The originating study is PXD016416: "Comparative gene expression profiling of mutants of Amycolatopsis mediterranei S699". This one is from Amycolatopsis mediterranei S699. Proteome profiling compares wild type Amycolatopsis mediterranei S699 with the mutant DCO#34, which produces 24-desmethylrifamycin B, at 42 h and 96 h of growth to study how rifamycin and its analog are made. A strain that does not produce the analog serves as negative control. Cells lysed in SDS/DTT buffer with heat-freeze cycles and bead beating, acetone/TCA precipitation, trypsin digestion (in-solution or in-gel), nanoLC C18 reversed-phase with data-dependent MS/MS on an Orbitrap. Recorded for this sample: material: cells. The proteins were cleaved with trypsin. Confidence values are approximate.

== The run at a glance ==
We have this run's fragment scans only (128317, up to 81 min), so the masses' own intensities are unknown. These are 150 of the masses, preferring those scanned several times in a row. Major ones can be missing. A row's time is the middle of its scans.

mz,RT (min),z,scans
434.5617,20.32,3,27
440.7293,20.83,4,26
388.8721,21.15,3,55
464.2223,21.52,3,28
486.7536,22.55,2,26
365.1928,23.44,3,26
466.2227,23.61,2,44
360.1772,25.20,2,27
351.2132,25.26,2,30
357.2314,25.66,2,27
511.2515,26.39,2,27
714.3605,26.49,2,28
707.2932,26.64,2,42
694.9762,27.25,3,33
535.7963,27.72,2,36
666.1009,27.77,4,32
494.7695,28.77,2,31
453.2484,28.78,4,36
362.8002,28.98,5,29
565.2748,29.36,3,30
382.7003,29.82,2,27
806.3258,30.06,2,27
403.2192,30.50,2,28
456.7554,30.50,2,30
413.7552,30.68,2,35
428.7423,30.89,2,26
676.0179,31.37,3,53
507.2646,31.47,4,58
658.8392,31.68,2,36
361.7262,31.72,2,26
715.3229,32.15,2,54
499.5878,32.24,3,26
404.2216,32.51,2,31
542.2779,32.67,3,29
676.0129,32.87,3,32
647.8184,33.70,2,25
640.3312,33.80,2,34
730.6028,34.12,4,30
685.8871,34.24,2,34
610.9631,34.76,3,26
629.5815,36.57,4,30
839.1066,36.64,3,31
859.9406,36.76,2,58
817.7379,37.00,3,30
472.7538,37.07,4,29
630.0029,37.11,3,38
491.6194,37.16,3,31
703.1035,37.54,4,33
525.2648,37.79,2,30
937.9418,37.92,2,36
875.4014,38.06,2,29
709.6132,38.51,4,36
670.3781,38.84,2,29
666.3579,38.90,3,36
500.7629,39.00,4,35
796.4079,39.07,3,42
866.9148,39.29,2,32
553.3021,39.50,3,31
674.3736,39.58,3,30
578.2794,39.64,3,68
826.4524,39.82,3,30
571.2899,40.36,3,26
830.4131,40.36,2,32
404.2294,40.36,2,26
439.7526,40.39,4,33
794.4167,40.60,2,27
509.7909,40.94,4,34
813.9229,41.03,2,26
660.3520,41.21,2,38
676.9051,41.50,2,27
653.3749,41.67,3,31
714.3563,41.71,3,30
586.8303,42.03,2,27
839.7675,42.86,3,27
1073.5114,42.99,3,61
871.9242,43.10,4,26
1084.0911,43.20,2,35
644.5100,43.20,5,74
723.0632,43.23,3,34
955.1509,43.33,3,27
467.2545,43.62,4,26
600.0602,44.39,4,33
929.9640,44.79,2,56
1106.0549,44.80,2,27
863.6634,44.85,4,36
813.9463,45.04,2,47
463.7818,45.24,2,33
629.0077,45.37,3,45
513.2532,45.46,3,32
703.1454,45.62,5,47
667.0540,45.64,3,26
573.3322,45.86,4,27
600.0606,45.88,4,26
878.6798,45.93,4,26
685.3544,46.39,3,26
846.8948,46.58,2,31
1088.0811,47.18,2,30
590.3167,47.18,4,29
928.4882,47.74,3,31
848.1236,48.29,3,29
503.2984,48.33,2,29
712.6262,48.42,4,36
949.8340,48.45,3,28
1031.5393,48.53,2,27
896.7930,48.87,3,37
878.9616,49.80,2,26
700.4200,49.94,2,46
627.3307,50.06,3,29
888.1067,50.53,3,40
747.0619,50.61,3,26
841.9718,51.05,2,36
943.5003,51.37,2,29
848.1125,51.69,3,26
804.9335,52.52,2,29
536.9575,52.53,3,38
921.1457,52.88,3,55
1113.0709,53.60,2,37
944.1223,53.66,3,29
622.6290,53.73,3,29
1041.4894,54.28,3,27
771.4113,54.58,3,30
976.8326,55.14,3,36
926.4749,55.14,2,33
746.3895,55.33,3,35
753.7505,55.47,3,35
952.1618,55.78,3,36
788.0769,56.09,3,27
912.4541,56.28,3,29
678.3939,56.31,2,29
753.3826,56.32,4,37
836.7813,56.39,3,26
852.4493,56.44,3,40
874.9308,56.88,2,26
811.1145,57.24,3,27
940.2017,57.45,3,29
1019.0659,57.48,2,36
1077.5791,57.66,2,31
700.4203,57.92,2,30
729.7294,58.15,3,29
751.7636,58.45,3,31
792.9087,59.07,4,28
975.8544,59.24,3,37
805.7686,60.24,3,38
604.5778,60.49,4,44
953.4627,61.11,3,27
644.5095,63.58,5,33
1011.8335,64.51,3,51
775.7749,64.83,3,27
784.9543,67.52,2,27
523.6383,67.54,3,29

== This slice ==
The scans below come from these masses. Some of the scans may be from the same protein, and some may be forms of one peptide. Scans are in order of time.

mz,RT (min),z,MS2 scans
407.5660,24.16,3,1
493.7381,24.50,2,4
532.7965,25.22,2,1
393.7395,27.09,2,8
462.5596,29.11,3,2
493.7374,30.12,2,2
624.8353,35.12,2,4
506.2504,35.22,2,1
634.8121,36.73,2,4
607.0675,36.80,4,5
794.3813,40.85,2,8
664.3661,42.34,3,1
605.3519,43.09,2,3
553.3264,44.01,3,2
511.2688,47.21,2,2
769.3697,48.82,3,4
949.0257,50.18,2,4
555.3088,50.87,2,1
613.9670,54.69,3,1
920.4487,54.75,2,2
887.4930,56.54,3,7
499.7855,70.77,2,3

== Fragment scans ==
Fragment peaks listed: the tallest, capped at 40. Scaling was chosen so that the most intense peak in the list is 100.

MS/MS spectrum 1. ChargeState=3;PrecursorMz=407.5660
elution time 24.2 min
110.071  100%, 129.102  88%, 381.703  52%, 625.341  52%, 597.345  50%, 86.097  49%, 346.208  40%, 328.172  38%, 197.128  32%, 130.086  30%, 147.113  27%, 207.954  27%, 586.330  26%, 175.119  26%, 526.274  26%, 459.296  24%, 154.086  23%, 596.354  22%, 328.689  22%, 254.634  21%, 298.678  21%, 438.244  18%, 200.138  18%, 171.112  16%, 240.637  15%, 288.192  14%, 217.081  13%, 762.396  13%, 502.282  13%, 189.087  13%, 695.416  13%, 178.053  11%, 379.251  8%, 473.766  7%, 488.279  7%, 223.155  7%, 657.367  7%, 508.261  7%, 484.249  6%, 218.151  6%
Top hit: RGNPTVHIAGAK [99%]
Protein: Geranylgeranyl pyrophosphate synthase (RAM_11830, A0A9R0U7P7)
Annotation:
mz,ion
147.113,y1
218.151,y2
346.208,y4
459.296,y5
596.354,y6
298.678,y6++
695.416,y7
328.172,b3
526.274,b5
625.341,b6
762.396,b7
381.703,b7++
438.244,b8++
473.766,b9++
502.282,b10++
129.102,y1-H2O
130.086,y1-NH3
200.138,y2-H2O
508.261,b5-H2O
254.634,b5-H2O++
597.345,a6
86.097,Imm-L/I
110.071,Imm-H

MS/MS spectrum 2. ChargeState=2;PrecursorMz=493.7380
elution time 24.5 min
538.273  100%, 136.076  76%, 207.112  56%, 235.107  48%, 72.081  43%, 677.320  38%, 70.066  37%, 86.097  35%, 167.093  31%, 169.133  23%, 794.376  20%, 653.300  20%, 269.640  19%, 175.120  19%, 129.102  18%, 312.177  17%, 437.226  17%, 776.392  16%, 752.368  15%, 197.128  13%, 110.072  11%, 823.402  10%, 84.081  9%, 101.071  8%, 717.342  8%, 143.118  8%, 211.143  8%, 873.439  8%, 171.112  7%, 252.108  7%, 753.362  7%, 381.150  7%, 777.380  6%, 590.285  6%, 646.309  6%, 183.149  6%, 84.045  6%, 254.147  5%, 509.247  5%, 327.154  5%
Top hit: YAVDPEHR [99%]
Protein: Thiamine ABC transporter periplasmic protein (RAM_41315, A0A9R0P5P1)
Annotation:
mz,ion
175.120,y1
312.177,y2
538.273,y4
269.640,y4++
653.300,y5
327.154,y5++
752.368,y6
823.402,y7
235.107,b2
207.112,a2
143.118,internal AV-CO
171.112,internal AV
70.066,Imm-P
72.081,Imm-V
84.045,Imm-E-H2O
110.072,Imm-H
136.076,Imm-Y
Another precursor seems to contribute: IPVSSAEQR/2 at m/z 493.77, with b2 211.143, y5 590.285, y6 677.320, y7 776.392, y8 873.439

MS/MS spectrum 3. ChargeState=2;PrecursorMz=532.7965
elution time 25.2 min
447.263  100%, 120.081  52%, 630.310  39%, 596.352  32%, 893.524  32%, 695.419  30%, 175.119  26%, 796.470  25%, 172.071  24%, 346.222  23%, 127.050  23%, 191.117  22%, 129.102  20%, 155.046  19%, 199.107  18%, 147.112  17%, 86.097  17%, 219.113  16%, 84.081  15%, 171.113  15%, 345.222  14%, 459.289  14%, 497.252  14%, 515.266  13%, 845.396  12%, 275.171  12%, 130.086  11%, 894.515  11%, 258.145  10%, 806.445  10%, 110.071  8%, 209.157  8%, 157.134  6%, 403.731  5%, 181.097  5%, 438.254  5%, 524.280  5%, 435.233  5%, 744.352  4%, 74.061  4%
Compared with scan 1, the neutral mass is about 156.10 Da lighter. Recurring here: that scan's y1, y5, y6 and y7. Shifted by that mass: scan 1's b3 to 172.071 (b2 here).
Top hit: GNPTVHIAGAK [99%]
Protein: Geranylgeranyl pyrophosphate synthase (RAM_11830, A0A9R0U7P7)
Annotation:
mz,ion
147.112,y1
275.171,y3
459.289,y5
596.352,y6
695.419,y7
796.470,y8
893.524,y9
447.263,y9++
172.071,b2
129.102,y1-H2O
130.086,y1-NH3
258.145,y3-NH3
438.254,y9-H2O++
155.046,b2-NH3
524.280,parent-NH3++
171.113,internal PT-CO
181.097,internal PT-H2O
199.107,internal PT
435.233,internal PTVH
74.061,Imm-T
84.081,Imm-K-NH3
86.097,Imm-L/I
110.071,Imm-H

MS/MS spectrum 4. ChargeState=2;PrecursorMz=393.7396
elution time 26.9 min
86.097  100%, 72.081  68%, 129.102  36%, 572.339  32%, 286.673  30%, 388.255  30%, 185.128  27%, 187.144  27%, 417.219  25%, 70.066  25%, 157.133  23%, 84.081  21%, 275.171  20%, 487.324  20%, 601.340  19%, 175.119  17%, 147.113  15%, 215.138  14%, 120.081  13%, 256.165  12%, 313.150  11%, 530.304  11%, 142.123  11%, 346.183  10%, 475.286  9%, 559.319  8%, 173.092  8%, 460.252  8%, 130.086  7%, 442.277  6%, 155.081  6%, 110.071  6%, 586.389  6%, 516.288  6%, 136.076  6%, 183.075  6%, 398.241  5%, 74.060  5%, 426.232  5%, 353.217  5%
Top hit: LAALAGGGR with an M+1 precursor [85%]
Protein: Methyltransferase (RAM_38195, A0A9R0UCQ3)
Annotation:
mz,ion
175.119,y1
346.183,y4
417.219,y5
530.304,y6
601.340,y7
185.128,b2
256.165,b3
157.133,a2
86.097,Imm-L/I

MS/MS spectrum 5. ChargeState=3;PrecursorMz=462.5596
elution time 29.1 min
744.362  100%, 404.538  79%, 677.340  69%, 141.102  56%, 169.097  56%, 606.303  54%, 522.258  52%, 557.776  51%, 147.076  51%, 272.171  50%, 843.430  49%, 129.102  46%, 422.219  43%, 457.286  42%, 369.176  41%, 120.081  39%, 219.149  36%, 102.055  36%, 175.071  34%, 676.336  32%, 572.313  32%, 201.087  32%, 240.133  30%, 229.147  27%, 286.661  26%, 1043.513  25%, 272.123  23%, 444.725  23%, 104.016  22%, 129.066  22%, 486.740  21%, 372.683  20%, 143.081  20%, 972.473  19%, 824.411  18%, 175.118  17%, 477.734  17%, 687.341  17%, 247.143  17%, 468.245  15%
Top hit: SSPAAEVGDDGKPR [99%]
Protein: Thiamine ABC transporter periplasmic protein (RAM_41315, A0A9R0P5P1)
Annotation:
mz,ion
175.118,y1
272.171,y2
457.286,y4
229.147,y4++
572.313,y5
286.661,y5++
687.341,y6
744.362,y7
372.683,y7++
843.430,y8
422.219,y8++
972.473,y9
486.740,y9++
1043.513,y10
522.258,y10++
557.776,y11++
606.303,y12++
404.538,y12+++
175.071,b2
272.123,b3
477.734,y9-H2O++
147.076,a2
141.102,internal PA-CO
143.081,internal AA
169.097,internal PA
201.087,internal AE
240.133,internal PAA
369.176,internal PAAE
468.245,internal PAAEV
102.055,Imm-E

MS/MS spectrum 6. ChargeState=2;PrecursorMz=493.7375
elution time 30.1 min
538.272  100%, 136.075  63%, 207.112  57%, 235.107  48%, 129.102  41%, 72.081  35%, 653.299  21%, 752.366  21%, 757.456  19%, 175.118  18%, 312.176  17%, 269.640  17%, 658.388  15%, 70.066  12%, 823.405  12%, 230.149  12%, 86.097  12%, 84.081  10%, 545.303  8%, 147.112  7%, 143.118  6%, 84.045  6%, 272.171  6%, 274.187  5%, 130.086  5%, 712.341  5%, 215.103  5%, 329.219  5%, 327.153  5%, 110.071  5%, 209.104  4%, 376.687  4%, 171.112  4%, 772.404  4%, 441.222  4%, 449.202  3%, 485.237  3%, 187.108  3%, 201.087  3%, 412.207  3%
Same precursor as scan 2, but 6 min later. The peaks in common include that scan's y1, y2, y4, y4++, y5, y5++, y6 and y7.
Top hit: YAVDPEHR [99%]
Protein: Thiamine ABC transporter periplasmic protein (RAM_41315, A0A9R0P5P1)
Annotation:
mz,ion
175.118,y1
312.176,y2
441.222,y3
538.272,y4
269.640,y4++
653.299,y5
327.153,y5++
752.366,y6
376.687,y6++
823.405,y7
412.207,y7++
235.107,b2
449.202,b4
207.112,a2
143.118,internal AV-CO
171.112,internal AV
187.108,internal VD-CO
215.103,internal VD
70.066,Imm-P
72.081,Imm-V
84.045,Imm-E-H2O
110.071,Imm-H
136.075,Imm-Y

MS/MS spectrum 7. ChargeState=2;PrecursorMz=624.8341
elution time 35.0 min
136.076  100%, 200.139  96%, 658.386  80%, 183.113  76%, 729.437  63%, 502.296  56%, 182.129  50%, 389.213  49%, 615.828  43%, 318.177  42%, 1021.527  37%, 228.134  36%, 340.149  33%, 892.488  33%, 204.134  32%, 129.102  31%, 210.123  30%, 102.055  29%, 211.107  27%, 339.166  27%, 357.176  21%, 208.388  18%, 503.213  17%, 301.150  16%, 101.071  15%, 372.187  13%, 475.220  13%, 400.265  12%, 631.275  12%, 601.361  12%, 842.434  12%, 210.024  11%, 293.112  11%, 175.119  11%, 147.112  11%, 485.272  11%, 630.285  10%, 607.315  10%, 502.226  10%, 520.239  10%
Top hit: QVEYAGVLANGK [99%]
Protein: Thiamine ABC transporter periplasmic protein (RAM_41315, A0A9R0P5P1)
Annotation:
mz,ion
147.112,y1
204.134,y2
318.177,y3
389.213,y4
502.296,y5
601.361,y6
658.386,y7
892.488,y9
1021.527,y10
228.134,b2
357.176,b3
520.239,b4
129.102,y1-H2O
301.150,y3-NH3
372.187,y4-NH3
485.272,y5-NH3
210.123,b2-H2O
211.107,b2-NH3
339.166,b3-H2O
340.149,b3-NH3
502.226,b4-H2O
503.213,b4-NH3
630.285,b6-H2O
631.275,b6-NH3
842.434,b8-H2O
101.071,a1
200.139,a2
615.828,parent-H2O++
293.112,internal EY
102.055,Imm-E
136.076,Imm-Y

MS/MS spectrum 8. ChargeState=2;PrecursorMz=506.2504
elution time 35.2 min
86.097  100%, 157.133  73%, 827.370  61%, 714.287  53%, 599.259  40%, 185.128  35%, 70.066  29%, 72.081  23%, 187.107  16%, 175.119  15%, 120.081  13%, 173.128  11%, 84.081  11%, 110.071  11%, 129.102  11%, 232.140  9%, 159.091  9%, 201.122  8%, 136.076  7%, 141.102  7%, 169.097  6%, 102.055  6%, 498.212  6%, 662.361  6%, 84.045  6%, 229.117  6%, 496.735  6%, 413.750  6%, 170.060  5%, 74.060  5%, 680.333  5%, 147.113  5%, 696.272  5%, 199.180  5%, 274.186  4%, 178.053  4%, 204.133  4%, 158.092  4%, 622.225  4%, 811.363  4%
Top hit: ALLDTC(+57.02)YR [99%]
Protein: Thiamine ABC transporter periplasmic protein (RAM_41315, A0A9R0P5P1)
Annotation:
mz,ion
175.119,y1
498.212,y3
599.259,y4
714.287,y5
827.370,y6
185.128,b2
158.092,y1-NH3
696.272,y5-H2O
157.133,a2
201.122,internal LD-CO
229.117,internal LD
74.060,Imm-T
86.097,Imm-L/I
136.076,Imm-Y

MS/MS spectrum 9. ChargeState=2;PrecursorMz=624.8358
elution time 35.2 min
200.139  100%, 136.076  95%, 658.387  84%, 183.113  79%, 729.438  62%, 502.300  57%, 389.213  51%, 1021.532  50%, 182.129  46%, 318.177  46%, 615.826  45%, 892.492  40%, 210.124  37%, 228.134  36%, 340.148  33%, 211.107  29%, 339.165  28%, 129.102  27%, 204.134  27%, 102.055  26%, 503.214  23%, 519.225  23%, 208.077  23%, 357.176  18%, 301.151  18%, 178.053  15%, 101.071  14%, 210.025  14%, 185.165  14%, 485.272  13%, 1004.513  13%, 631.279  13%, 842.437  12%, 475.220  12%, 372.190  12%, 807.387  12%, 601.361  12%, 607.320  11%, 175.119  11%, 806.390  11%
The same precursor as scan 7 and at about the same time. The peaks in common include scan 7's y2, y3, y4, y5, y6, y7, y9 and y10.
Top hit: QVEYAGVLANGK [99%]
Protein: Thiamine ABC transporter periplasmic protein (RAM_41315, A0A9R0P5P1)
Annotation:
mz,ion
204.134,y2
318.177,y3
389.213,y4
502.300,y5
601.361,y6
658.387,y7
892.492,y9
1021.532,y10
228.134,b2
357.176,b3
129.102,y1-H2O
301.151,y3-NH3
372.190,y4-NH3
485.272,y5-NH3
1004.513,y10-NH3
210.124,b2-H2O
211.107,b2-NH3
339.165,b3-H2O
340.148,b3-NH3
503.214,b4-NH3
631.279,b6-NH3
842.437,b8-H2O
101.071,a1
200.139,a2
615.826,parent-H2O++
102.055,Imm-E
136.076,Imm-Y

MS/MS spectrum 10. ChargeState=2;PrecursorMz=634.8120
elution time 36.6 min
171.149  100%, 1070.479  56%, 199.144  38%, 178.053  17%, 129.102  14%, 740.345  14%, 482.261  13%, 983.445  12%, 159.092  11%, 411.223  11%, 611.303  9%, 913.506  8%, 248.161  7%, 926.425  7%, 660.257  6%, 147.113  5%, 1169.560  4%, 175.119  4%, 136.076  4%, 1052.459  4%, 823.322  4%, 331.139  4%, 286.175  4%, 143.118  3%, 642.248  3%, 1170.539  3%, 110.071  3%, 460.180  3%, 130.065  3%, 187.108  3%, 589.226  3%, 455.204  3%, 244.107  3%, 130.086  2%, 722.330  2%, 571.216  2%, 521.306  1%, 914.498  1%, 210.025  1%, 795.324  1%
Top hit: VVSGWEEAYTK [99%]
Protein: Thiamine ABC transporter periplasmic protein (RAM_41315, A0A9R0P5P1)
Annotation:
mz,ion
147.113,y1
248.161,y2
411.223,y3
482.261,y4
611.303,y5
740.345,y6
926.425,y7
983.445,y8
1070.479,y9
199.144,b2
286.175,b3
129.102,y1-H2O
130.086,y1-NH3
722.330,y6-H2O
455.204,y7-NH3++
1052.459,y9-H2O
171.149,a2
187.108,internal VS
244.107,internal GW
331.139,internal SGW
460.180,internal SGWE
136.076,Imm-Y
159.092,Imm-W

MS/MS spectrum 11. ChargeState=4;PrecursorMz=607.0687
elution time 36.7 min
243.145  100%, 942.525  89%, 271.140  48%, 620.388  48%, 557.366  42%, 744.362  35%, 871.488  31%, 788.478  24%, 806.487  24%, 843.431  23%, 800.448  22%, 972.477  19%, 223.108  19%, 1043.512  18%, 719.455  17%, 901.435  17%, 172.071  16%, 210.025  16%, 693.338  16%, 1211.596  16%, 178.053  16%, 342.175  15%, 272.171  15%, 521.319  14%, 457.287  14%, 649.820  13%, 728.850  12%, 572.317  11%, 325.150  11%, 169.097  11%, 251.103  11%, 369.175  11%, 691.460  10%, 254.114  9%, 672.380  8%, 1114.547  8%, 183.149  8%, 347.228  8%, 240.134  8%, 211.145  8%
Against scan 5, this peptide measures about 1039.59 Da heavier. The peaks in common include scan 5's y2, y4, y5, y7, y8, y9 and y10.
Top hit: GPRPIVVSYASSPAAEVGDDGKPR [99%]
Protein: Thiamine ABC transporter periplasmic protein (RAM_41315, A0A9R0P5P1)
Annotation:
mz,ion
272.171,y2
457.287,y4
572.317,y5
744.362,y7
843.431,y8
972.477,y9
1043.512,y10
1114.547,y11
1211.596,y12
649.820,y13++
693.338,y14++
728.850,y15++
521.319,b5
620.388,b6
719.455,b7
806.487,b8
788.478,b8-H2O
691.460,a7
240.134,internal PAA
369.175,internal PAAE

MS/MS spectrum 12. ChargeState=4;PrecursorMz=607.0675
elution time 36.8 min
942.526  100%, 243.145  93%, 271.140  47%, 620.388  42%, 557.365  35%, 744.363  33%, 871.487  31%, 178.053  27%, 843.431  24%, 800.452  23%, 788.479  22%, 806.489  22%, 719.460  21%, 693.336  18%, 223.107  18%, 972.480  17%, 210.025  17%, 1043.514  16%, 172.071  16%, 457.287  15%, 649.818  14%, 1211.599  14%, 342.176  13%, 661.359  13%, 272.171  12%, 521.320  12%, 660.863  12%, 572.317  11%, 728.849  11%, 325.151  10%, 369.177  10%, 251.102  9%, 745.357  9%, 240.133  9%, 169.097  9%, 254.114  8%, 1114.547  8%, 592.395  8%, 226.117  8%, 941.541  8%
Same precursor as scan 11 and at about the same time. The peaks in common include scan 11's y8, y9, y10, y11, y12, y13++, y14++ and y15++.
Top hit: GPRPIVVSYASSPAAEVGDDGKPR [99%]
Protein: Thiamine ABC transporter periplasmic protein (RAM_41315, A0A9R0P5P1)
Annotation:
mz,ion
272.171,y2
457.287,y4
572.317,y5
744.363,y7
843.431,y8
972.480,y9
1043.514,y10
1114.547,y11
1211.599,y12
649.818,y13++
693.336,y14++
728.849,y15++
521.320,b5
620.388,b6
719.460,b7
806.489,b8
788.479,b8-H2O
592.395,a6
240.133,internal PAA
369.177,internal PAAE

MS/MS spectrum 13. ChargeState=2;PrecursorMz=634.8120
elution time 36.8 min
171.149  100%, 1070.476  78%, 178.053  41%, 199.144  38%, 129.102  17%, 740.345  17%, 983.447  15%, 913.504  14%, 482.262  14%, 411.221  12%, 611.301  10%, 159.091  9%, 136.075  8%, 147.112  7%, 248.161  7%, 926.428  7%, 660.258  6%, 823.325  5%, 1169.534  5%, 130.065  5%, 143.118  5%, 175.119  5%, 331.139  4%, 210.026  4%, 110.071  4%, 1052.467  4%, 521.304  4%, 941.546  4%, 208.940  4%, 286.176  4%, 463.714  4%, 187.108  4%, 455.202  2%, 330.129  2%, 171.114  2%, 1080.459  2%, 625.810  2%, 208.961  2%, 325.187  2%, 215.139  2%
Same precursor as scan 10 and at about the same time. Shared peaks include scan 10's y2, y3, y4, y5, y6, y7, y8 and y9.
Top hit: VVSGWEEAYTK [99%]
Protein: Thiamine ABC transporter periplasmic protein (RAM_41315, A0A9R0P5P1)
Annotation:
mz,ion
147.112,y1
248.161,y2
411.221,y3
482.262,y4
611.301,y5
740.345,y6
926.428,y7
463.714,y7++
983.447,y8
1070.476,y9
1169.534,y10
199.144,b2
286.176,b3
129.102,y1-H2O
455.202,y7-NH3++
1052.467,y9-H2O
325.187,b4-H2O
171.149,a2
625.810,parent-H2O++
187.108,internal VS
330.129,internal EEA
331.139,internal SGW
136.075,Imm-Y
159.091,Imm-W

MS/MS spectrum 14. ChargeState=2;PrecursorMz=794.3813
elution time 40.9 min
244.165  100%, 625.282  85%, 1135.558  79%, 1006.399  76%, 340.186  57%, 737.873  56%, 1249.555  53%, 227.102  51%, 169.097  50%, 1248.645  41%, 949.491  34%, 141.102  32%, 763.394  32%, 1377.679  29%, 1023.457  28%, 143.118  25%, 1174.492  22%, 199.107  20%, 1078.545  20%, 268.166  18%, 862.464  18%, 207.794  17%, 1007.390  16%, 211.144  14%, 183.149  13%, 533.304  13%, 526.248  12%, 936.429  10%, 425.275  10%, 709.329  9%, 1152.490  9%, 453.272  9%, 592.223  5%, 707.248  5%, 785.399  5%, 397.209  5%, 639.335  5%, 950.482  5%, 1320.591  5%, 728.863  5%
Top hit: GIPAPESYDDLADPK [99%]
Protein: Thiamine ABC transporter periplasmic protein (RAM_41315, A0A9R0P5P1)
Annotation:
mz,ion
244.165,y2
936.429,y8
1023.457,y9
1249.555,y11
625.282,y11++
1320.591,y12
709.329,y13++
268.166,b3
143.118,a2
397.209,internal LADP
592.223,internal PESYD
707.248,internal PESYDD
Another precursor seems to contribute: LPELGESVTEGTVTR/2 at m/z 794.41, with b2 211.144, b3 340.186, b4 453.272, y5 533.304, b6 639.335, y7 763.394, y8 862.464, y9 949.491, y11 1135.558, y12 1248.645, y13 1377.679

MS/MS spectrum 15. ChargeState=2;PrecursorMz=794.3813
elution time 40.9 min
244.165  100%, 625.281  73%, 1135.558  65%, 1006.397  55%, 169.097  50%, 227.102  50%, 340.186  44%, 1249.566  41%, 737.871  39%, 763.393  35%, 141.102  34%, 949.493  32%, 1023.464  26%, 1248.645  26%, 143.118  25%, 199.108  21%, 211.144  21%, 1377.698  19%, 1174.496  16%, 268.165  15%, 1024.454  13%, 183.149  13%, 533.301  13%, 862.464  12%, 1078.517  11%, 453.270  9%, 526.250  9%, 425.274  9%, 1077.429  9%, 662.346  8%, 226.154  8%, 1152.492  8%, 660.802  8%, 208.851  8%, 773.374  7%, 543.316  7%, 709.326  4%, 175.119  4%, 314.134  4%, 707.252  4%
The same precursor as scan 14 and at about the same time. Shared peaks include scan 14's b3, y2, y9, y11, y11++ and y13++.
Top hit: GIPAPESYDDLADPK [99%]
Protein: Thiamine ABC transporter periplasmic protein (RAM_41315, A0A9R0P5P1)
Annotation:
mz,ion
244.165,y2
543.316,y5
773.374,y7
1023.464,y9
1152.492,y10
1249.566,y11
625.281,y11++
660.802,y12++
709.326,y13++
268.165,b3
226.154,y2-H2O
143.118,a2
314.134,internal PES
707.252,internal PESYDD
Another precursor seems to contribute: LPELGESVTEGTVTR/2 at m/z 794.41, with y1 175.119, b2 211.144, b3 340.186, b4 453.270, y5 533.301, y6 662.346, y7 763.393, y8 862.464, y9 949.493, y11 1135.558, y12 1248.645

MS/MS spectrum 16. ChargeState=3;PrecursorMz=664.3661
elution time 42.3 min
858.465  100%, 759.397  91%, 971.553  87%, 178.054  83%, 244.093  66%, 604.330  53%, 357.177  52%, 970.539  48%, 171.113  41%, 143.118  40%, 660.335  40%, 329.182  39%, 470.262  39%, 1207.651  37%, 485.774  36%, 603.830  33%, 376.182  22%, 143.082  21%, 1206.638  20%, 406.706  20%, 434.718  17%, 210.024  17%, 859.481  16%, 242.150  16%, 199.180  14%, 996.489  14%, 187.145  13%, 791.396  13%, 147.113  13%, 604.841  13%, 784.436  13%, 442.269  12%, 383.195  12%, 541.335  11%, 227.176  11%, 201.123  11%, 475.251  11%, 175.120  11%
Top hit: no peptide assigned

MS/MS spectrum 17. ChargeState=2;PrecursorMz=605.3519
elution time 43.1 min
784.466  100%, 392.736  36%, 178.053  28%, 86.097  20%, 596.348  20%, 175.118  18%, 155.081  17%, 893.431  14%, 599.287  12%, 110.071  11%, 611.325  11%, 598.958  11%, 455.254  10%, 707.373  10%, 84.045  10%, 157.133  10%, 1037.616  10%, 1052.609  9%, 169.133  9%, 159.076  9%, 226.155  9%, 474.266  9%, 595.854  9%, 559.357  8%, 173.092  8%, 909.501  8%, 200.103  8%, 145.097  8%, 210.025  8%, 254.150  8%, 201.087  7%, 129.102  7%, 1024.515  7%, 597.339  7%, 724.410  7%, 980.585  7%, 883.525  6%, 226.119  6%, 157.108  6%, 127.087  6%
Top hit: TAGPVPQAVTLR [99%]
Protein: Peroxidase (RAM_36120, A0A9R0P3U6)
Annotation:
mz,ion
175.118,y1
559.357,y5
784.466,y7
392.736,y7++
883.525,y8
980.585,y9
1037.616,y10
173.092,b2
157.108,y1-H2O
155.081,b2-H2O
145.097,a2
596.348,parent-H2O++
200.103,internal QA
226.119,internal PQ
254.150,internal GPV
84.045,Imm-Q-NH3
86.097,Imm-L/I

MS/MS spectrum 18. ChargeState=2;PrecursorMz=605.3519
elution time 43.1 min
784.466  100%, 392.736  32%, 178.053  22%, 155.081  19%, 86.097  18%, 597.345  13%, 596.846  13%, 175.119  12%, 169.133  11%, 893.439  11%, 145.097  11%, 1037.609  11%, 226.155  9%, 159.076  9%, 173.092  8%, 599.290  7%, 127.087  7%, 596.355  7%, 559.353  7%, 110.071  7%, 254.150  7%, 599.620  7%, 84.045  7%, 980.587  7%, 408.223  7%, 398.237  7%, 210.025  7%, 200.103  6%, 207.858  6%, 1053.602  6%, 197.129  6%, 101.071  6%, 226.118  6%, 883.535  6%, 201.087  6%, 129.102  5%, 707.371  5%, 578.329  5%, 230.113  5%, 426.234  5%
The same precursor as scan 17 and at about the same time. The peaks in common include scan 17's b2, y1, y5, y7, y7++, y8, y9 and y10.
Top hit: TAGPVPQAVTLR [99%]
Protein: Peroxidase (RAM_36120, A0A9R0P3U6)
Annotation:
mz,ion
175.119,y1
559.353,y5
784.466,y7
392.736,y7++
883.535,y8
980.587,y9
1037.609,y10
173.092,b2
230.113,b3
426.234,b5
155.081,b2-H2O
408.223,b5-H2O
145.097,a2
398.237,a5
169.133,internal PV-CO
197.129,internal PV
200.103,internal QA
226.118,internal PQ
254.150,internal GPV
84.045,Imm-Q-NH3
86.097,Imm-L/I
101.071,Imm-Q

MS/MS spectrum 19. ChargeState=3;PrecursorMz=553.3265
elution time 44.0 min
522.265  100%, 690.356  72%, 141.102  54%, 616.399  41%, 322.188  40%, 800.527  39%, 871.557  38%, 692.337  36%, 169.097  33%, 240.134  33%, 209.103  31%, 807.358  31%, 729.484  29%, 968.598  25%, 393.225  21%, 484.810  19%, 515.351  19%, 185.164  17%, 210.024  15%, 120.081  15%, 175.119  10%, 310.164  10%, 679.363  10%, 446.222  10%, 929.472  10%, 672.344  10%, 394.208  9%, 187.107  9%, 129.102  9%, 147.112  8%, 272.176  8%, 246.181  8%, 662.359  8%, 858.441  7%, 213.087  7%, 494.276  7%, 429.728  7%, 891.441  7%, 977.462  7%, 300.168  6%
Top hit: AHLAEPAPAALTGLVVK [99%]
Protein: Geranylgeranyl pyrophosphate synthase (RAM_11830, A0A9R0U7P7)
Annotation:
mz,ion
147.112,y1
246.181,y2
515.351,y5
616.399,y6
729.484,y7
800.527,y8
871.557,y9
968.598,y10
484.810,y10++
209.103,b2
322.188,b3
393.225,b4
522.265,b5
310.164,b6++
690.356,b7
394.208,b8++
858.441,b9
429.728,b9++
929.472,b10
129.102,y1-H2O
672.344,b7-H2O
662.359,a7
141.102,internal PA-CO
169.097,internal PA
240.134,internal APA

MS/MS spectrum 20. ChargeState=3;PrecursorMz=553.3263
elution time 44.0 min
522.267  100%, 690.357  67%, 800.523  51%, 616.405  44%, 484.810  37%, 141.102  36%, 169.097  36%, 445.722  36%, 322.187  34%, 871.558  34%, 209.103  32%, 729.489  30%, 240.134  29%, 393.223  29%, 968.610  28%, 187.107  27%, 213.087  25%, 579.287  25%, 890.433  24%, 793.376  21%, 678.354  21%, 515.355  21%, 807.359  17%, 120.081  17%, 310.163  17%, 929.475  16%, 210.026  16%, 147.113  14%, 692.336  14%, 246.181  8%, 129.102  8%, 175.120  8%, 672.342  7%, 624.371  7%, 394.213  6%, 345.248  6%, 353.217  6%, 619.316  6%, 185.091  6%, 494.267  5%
The same precursor as scan 19 and at about the same time. Shared peaks include scan 19's y2, y5, y6, y7, y8, y9, y10 and y10++.
Top hit: AHLAEPAPAALTGLVVK [99%]
Protein: Geranylgeranyl pyrophosphate synthase (RAM_11830, A0A9R0U7P7)
Annotation:
mz,ion
147.113,y1
246.181,y2
345.248,y3
515.355,y5
616.405,y6
729.489,y7
800.523,y8
871.558,y9
968.610,y10
484.810,y10++
209.103,b2
322.187,b3
393.223,b4
522.267,b5
619.316,b6
310.163,b6++
690.357,b7
394.213,b8++
929.475,b10
129.102,y1-H2O
624.371,y13-H2O++
672.342,b7-H2O
141.102,internal PA-CO
169.097,internal PA
240.134,internal APA
353.217,internal PAAL

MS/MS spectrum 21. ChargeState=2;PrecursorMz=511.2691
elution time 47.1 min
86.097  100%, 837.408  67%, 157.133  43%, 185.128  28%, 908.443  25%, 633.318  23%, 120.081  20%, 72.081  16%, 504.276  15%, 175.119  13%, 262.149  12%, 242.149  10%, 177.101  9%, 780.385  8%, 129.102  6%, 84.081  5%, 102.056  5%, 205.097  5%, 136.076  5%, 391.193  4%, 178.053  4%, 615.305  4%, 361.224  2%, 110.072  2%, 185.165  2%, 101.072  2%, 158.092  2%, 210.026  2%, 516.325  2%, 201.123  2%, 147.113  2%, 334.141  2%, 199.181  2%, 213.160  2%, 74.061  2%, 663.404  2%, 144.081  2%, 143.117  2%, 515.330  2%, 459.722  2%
Top hit: LAGFELESR [99%]
Protein: Methyltransferase (RAM_38195, A0A9R0UCQ3)
Annotation:
mz,ion
175.119,y1
262.149,y2
391.193,y3
504.276,y4
633.318,y5
780.385,y6
837.408,y7
908.443,y8
185.128,b2
242.149,b3
158.092,y1-NH3
615.305,y5-H2O
157.133,a2
177.101,internal GF-CO
205.097,internal GF
334.141,internal GFE
86.097,Imm-L/I
102.056,Imm-E
120.081,Imm-F

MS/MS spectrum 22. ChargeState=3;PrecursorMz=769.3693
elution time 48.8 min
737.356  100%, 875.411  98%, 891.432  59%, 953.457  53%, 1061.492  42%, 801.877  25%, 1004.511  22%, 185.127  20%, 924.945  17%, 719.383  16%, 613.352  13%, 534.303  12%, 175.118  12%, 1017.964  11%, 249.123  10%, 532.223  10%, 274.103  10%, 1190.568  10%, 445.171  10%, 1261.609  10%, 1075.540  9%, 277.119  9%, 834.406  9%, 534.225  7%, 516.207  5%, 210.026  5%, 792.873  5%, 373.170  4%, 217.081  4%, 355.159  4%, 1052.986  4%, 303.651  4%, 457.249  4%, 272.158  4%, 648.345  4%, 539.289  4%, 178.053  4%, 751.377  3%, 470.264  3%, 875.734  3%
Top hit: ALSEGVFEPYTSPEADRGPQR [90%]
Protein: Thiamine ABC transporter periplasmic protein (RAM_41315, A0A9R0P5P1)
Annotation:
mz,ion
175.118,y1
457.249,y4
613.352,y5
737.356,y13++
801.877,y14++
875.411,y15++
924.945,y16++
953.457,y17++
1017.964,y18++
1061.492,y19++
185.127,b2
272.158,b3
792.873,y14-H2O++
1052.986,y19-NH3++
539.289,b6-H2O
217.081,internal SE
249.123,internal FE-CO
274.103,internal SEG
277.119,internal FE
373.170,internal SEGV

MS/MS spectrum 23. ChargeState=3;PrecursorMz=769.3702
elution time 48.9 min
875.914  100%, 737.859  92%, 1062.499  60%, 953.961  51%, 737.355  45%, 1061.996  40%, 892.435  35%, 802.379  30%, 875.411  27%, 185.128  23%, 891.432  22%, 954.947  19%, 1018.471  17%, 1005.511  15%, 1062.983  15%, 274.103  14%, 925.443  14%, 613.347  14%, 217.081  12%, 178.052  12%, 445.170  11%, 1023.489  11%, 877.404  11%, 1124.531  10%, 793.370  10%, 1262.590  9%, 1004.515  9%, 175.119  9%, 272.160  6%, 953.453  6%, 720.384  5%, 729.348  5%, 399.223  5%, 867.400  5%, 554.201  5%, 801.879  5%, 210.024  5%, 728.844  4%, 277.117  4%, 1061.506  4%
The same precursor as scan 22 and at about the same time. Recurring here: that scan's b3, y1, y5, y13++, y14++, y15++, y17++ and y19++.
Top hit: ALSEGVFEPYTSPEADRGPQR [99%]
Protein: Thiamine ABC transporter periplasmic protein (RAM_41315, A0A9R0P5P1)
Annotation:
mz,ion
175.119,y1
613.347,y5
737.355,y13++
801.879,y14++
875.411,y15++
953.453,y17++
1061.506,y19++
185.128,b2
272.160,b3
925.443,b17++
953.961,b18++
728.844,y13-NH3++
793.370,y14-NH3++
274.103,internal SEG
729.348,y13-NH3++ isotope

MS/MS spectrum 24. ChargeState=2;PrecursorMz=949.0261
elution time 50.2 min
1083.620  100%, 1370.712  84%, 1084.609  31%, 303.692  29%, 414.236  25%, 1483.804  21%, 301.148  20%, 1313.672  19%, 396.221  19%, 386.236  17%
Top hit: AGTAILGTEPTVAAGIDALR [60%]
Protein: Geranylgeranyl pyrophosphate synthase (RAM_11830, A0A9R0U7P7), if the peptide is right
Annotation:
mz,ion
1083.620,y11
1370.712,y14
1483.804,y15
301.148,b4
414.236,b5
396.221,b5-H2O
386.236,a5

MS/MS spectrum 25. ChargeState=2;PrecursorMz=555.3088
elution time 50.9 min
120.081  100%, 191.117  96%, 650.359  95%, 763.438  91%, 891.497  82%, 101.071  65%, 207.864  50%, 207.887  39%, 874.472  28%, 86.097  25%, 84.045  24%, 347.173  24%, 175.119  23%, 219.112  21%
Top hit: AFQLTNFLR [99%]
Protein: Phytoene synthase (RAM_20760, A0A9R0NXU9)
Annotation:
mz,ion
175.119,y1
650.359,y5
763.438,y6
891.497,y7
219.112,b2
347.173,b3
874.472,y7-NH3
191.117,a2
84.045,Imm-Q-NH3
86.097,Imm-L/I
101.071,Imm-Q
120.081,Imm-F

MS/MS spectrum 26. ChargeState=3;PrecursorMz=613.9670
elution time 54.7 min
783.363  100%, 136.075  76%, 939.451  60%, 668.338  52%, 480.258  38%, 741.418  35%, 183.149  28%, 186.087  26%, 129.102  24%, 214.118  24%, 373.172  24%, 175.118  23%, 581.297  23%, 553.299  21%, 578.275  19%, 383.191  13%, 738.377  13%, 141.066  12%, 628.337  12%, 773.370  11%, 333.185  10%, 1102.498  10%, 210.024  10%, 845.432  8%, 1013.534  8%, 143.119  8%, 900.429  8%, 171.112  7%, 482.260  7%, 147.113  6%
Top hit: ANPIGDVAYGVDSTFASR [99%]
Protein: Thiamine ABC transporter periplasmic protein (RAM_41315, A0A9R0P5P1)
Annotation:
mz,ion
175.118,y1
333.185,y3
480.258,y4
581.297,y5
668.338,y6
783.363,y7
939.451,y9
1102.498,y10
186.087,b2
738.377,b8
578.275,y11-H2O++
143.119,internal IG-CO
171.112,internal IG
383.191,internal PIGD
482.260,internal PIGDV
553.299,internal PIGDVA
136.075,Imm-Y

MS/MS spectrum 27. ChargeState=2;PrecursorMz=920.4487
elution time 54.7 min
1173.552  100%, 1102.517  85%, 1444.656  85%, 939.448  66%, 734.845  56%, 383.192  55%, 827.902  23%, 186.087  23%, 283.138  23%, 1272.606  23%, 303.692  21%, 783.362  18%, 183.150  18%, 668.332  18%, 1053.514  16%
The same neutral mass as scan 26, in a different charge state and at about the same time. Shared peaks include that scan's b2, y6, y7, y9 and y10.
Top hit: ANPIGDVAYGVDSTFASR [99%]
Protein: Thiamine ABC transporter periplasmic protein (RAM_41315, A0A9R0P5P1)
Annotation:
mz,ion
668.332,y6
783.362,y7
939.448,y9
1102.517,y10
1173.552,y11
1272.606,y12
1444.656,y14
827.902,y16++
186.087,b2
283.138,b3
383.192,internal PIGD

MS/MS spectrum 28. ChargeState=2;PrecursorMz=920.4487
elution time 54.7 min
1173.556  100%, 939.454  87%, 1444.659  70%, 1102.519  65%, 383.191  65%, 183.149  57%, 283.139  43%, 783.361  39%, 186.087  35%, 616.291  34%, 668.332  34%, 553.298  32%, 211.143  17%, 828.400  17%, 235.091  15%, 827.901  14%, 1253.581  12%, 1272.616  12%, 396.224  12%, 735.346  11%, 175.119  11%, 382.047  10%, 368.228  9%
The same precursor as scan 27 and at about the same time. Shared peaks include that scan's y6, y7, y9, y10, y11, y12, y14 and y16++.
Top hit: ANPIGDVAYGVDSTFASR [99%]
Protein: Thiamine ABC transporter periplasmic protein (RAM_41315, A0A9R0P5P1)
Annotation:
mz,ion
175.119,y1
668.332,y6
783.361,y7
939.454,y9
1102.519,y10
1173.556,y11
1272.616,y12
1444.659,y14
827.901,y16++
186.087,b2
283.139,b3
396.224,b4
368.228,a4
183.149,internal PI-CO
211.143,internal PI
383.191,internal PIGD
553.298,internal PIGDVA
828.400,y16++ isotope

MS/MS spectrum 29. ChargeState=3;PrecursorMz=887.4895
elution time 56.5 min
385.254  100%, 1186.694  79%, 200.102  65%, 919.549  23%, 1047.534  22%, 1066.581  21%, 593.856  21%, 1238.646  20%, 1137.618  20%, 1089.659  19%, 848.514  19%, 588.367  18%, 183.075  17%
Top hit: YKDLLVAEDPATASPGLAFLLGTVAK [60%]
Protein: Thiamine ABC transporter periplasmic protein (RAM_41315, A0A9R0P5P1), if the peptide is right
Annotation:
mz,ion
588.367,y6
848.514,y8
919.549,y9
1089.659,y11
1186.694,y12
593.856,y12++
1047.534,b9

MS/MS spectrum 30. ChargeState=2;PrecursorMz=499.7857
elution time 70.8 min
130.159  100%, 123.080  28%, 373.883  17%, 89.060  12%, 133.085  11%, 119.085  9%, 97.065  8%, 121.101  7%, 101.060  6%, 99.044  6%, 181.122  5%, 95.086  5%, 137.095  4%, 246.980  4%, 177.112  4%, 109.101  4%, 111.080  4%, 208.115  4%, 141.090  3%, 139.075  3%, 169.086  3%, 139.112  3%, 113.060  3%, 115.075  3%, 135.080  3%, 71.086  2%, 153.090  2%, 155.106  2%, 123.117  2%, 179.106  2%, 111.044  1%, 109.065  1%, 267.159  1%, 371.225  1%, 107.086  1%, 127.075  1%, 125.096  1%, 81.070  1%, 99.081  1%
Top hit: unknown

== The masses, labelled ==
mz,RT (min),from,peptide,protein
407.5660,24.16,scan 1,RGNPTVHIAGAK,Geranylgeranyl pyrophosphate synthase (A0A9R0U7P7)
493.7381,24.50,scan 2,YAVDPEHR,Thiamine ABC transporter periplasmic protein (A0A9R0P5P1)
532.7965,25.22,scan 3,GNPTVHIAGAK,Geranylgeranyl pyrophosphate synthase (A0A9R0U7P7)
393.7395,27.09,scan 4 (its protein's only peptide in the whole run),LAALAGGGR with an M+1 precursor,Methyltransferase (A0A9R0UCQ3) (rests on one peptide)
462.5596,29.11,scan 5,SSPAAEVGDDGKPR,Thiamine ABC transporter periplasmic protein (A0A9R0P5P1)
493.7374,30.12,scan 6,YAVDPEHR,Thiamine ABC transporter periplasmic protein (A0A9R0P5P1)
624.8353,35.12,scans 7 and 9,QVEYAGVLANGK,Thiamine ABC transporter periplasmic protein (A0A9R0P5P1)
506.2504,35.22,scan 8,ALLDTC(+57.02)YR,Thiamine ABC transporter periplasmic protein (A0A9R0P5P1)
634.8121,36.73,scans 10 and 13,VVSGWEEAYTK,Thiamine ABC transporter periplasmic protein (A0A9R0P5P1)
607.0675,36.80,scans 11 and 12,GPRPIVVSYASSPAAEVGDDGKPR,Thiamine ABC transporter periplasmic protein (A0A9R0P5P1)
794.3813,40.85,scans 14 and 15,GIPAPESYDDLADPK,Thiamine ABC transporter periplasmic protein (A0A9R0P5P1)
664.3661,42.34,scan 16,not assigned,-
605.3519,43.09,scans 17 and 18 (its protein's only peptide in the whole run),TAGPVPQAVTLR,Peroxidase (A0A9R0P3U6) (rests on one peptide)
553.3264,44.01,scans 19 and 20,AHLAEPAPAALTGLVVK,Geranylgeranyl pyrophosphate synthase (A0A9R0U7P7)
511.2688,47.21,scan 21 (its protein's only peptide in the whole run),LAGFELESR,Methyltransferase (A0A9R0UCQ3) (rests on one peptide)
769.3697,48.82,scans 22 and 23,ALSEGVFEPYTSPEADRGPQR,Thiamine ABC transporter periplasmic protein (A0A9R0P5P1)
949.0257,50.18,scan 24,AGTAILGTEPTVAAGIDALR (uncertain),"Geranylgeranyl pyrophosphate synthase (A0A9R0U7P7), if the peptide is right"
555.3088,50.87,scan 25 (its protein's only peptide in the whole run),AFQLTNFLR,Phytoene synthase (A0A9R0NXU9) (rests on one peptide)
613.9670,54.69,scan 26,ANPIGDVAYGVDSTFASR,Thiamine ABC transporter periplasmic protein (A0A9R0P5P1)
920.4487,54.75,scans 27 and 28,ANPIGDVAYGVDSTFASR,Thiamine ABC transporter periplasmic protein (A0A9R0P5P1)
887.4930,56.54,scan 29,YKDLLVAEDPATASPGLAFLLGTVAK (uncertain),"Thiamine ABC transporter periplasmic protein (A0A9R0P5P1), if the peptide is right"
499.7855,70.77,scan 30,not assigned,-

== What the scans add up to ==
- Scans 1, 3, 19 and 20: 3 peptides of Geranylgeranyl pyrophosphate synthase (RAM_11830, A0A9R0U7P7). These scans cover residues 106-117 and 341-357 of its 363 residues. Scan 24 may belong here too.
- Scans 2, 5, 6, 7, 8, 9, 10, 11, 12, 13, 14, 15, 22, 23, 26, 27 and 28: 9 peptides of Thiamine ABC transporter periplasmic protein (RAM_41315, A0A9R0P5P1). These scans cover residues 78-124, 146-160, 206-216, 225-248 and 251-270 of its 344 residues. Scan 29 may belong here too.
- Scans 4 and 21: 2 peptides of Methyltransferase (RAM_38195, A0A9R0UCQ3). These scans cover residues 34-42 and 209-217 of its 240 residues.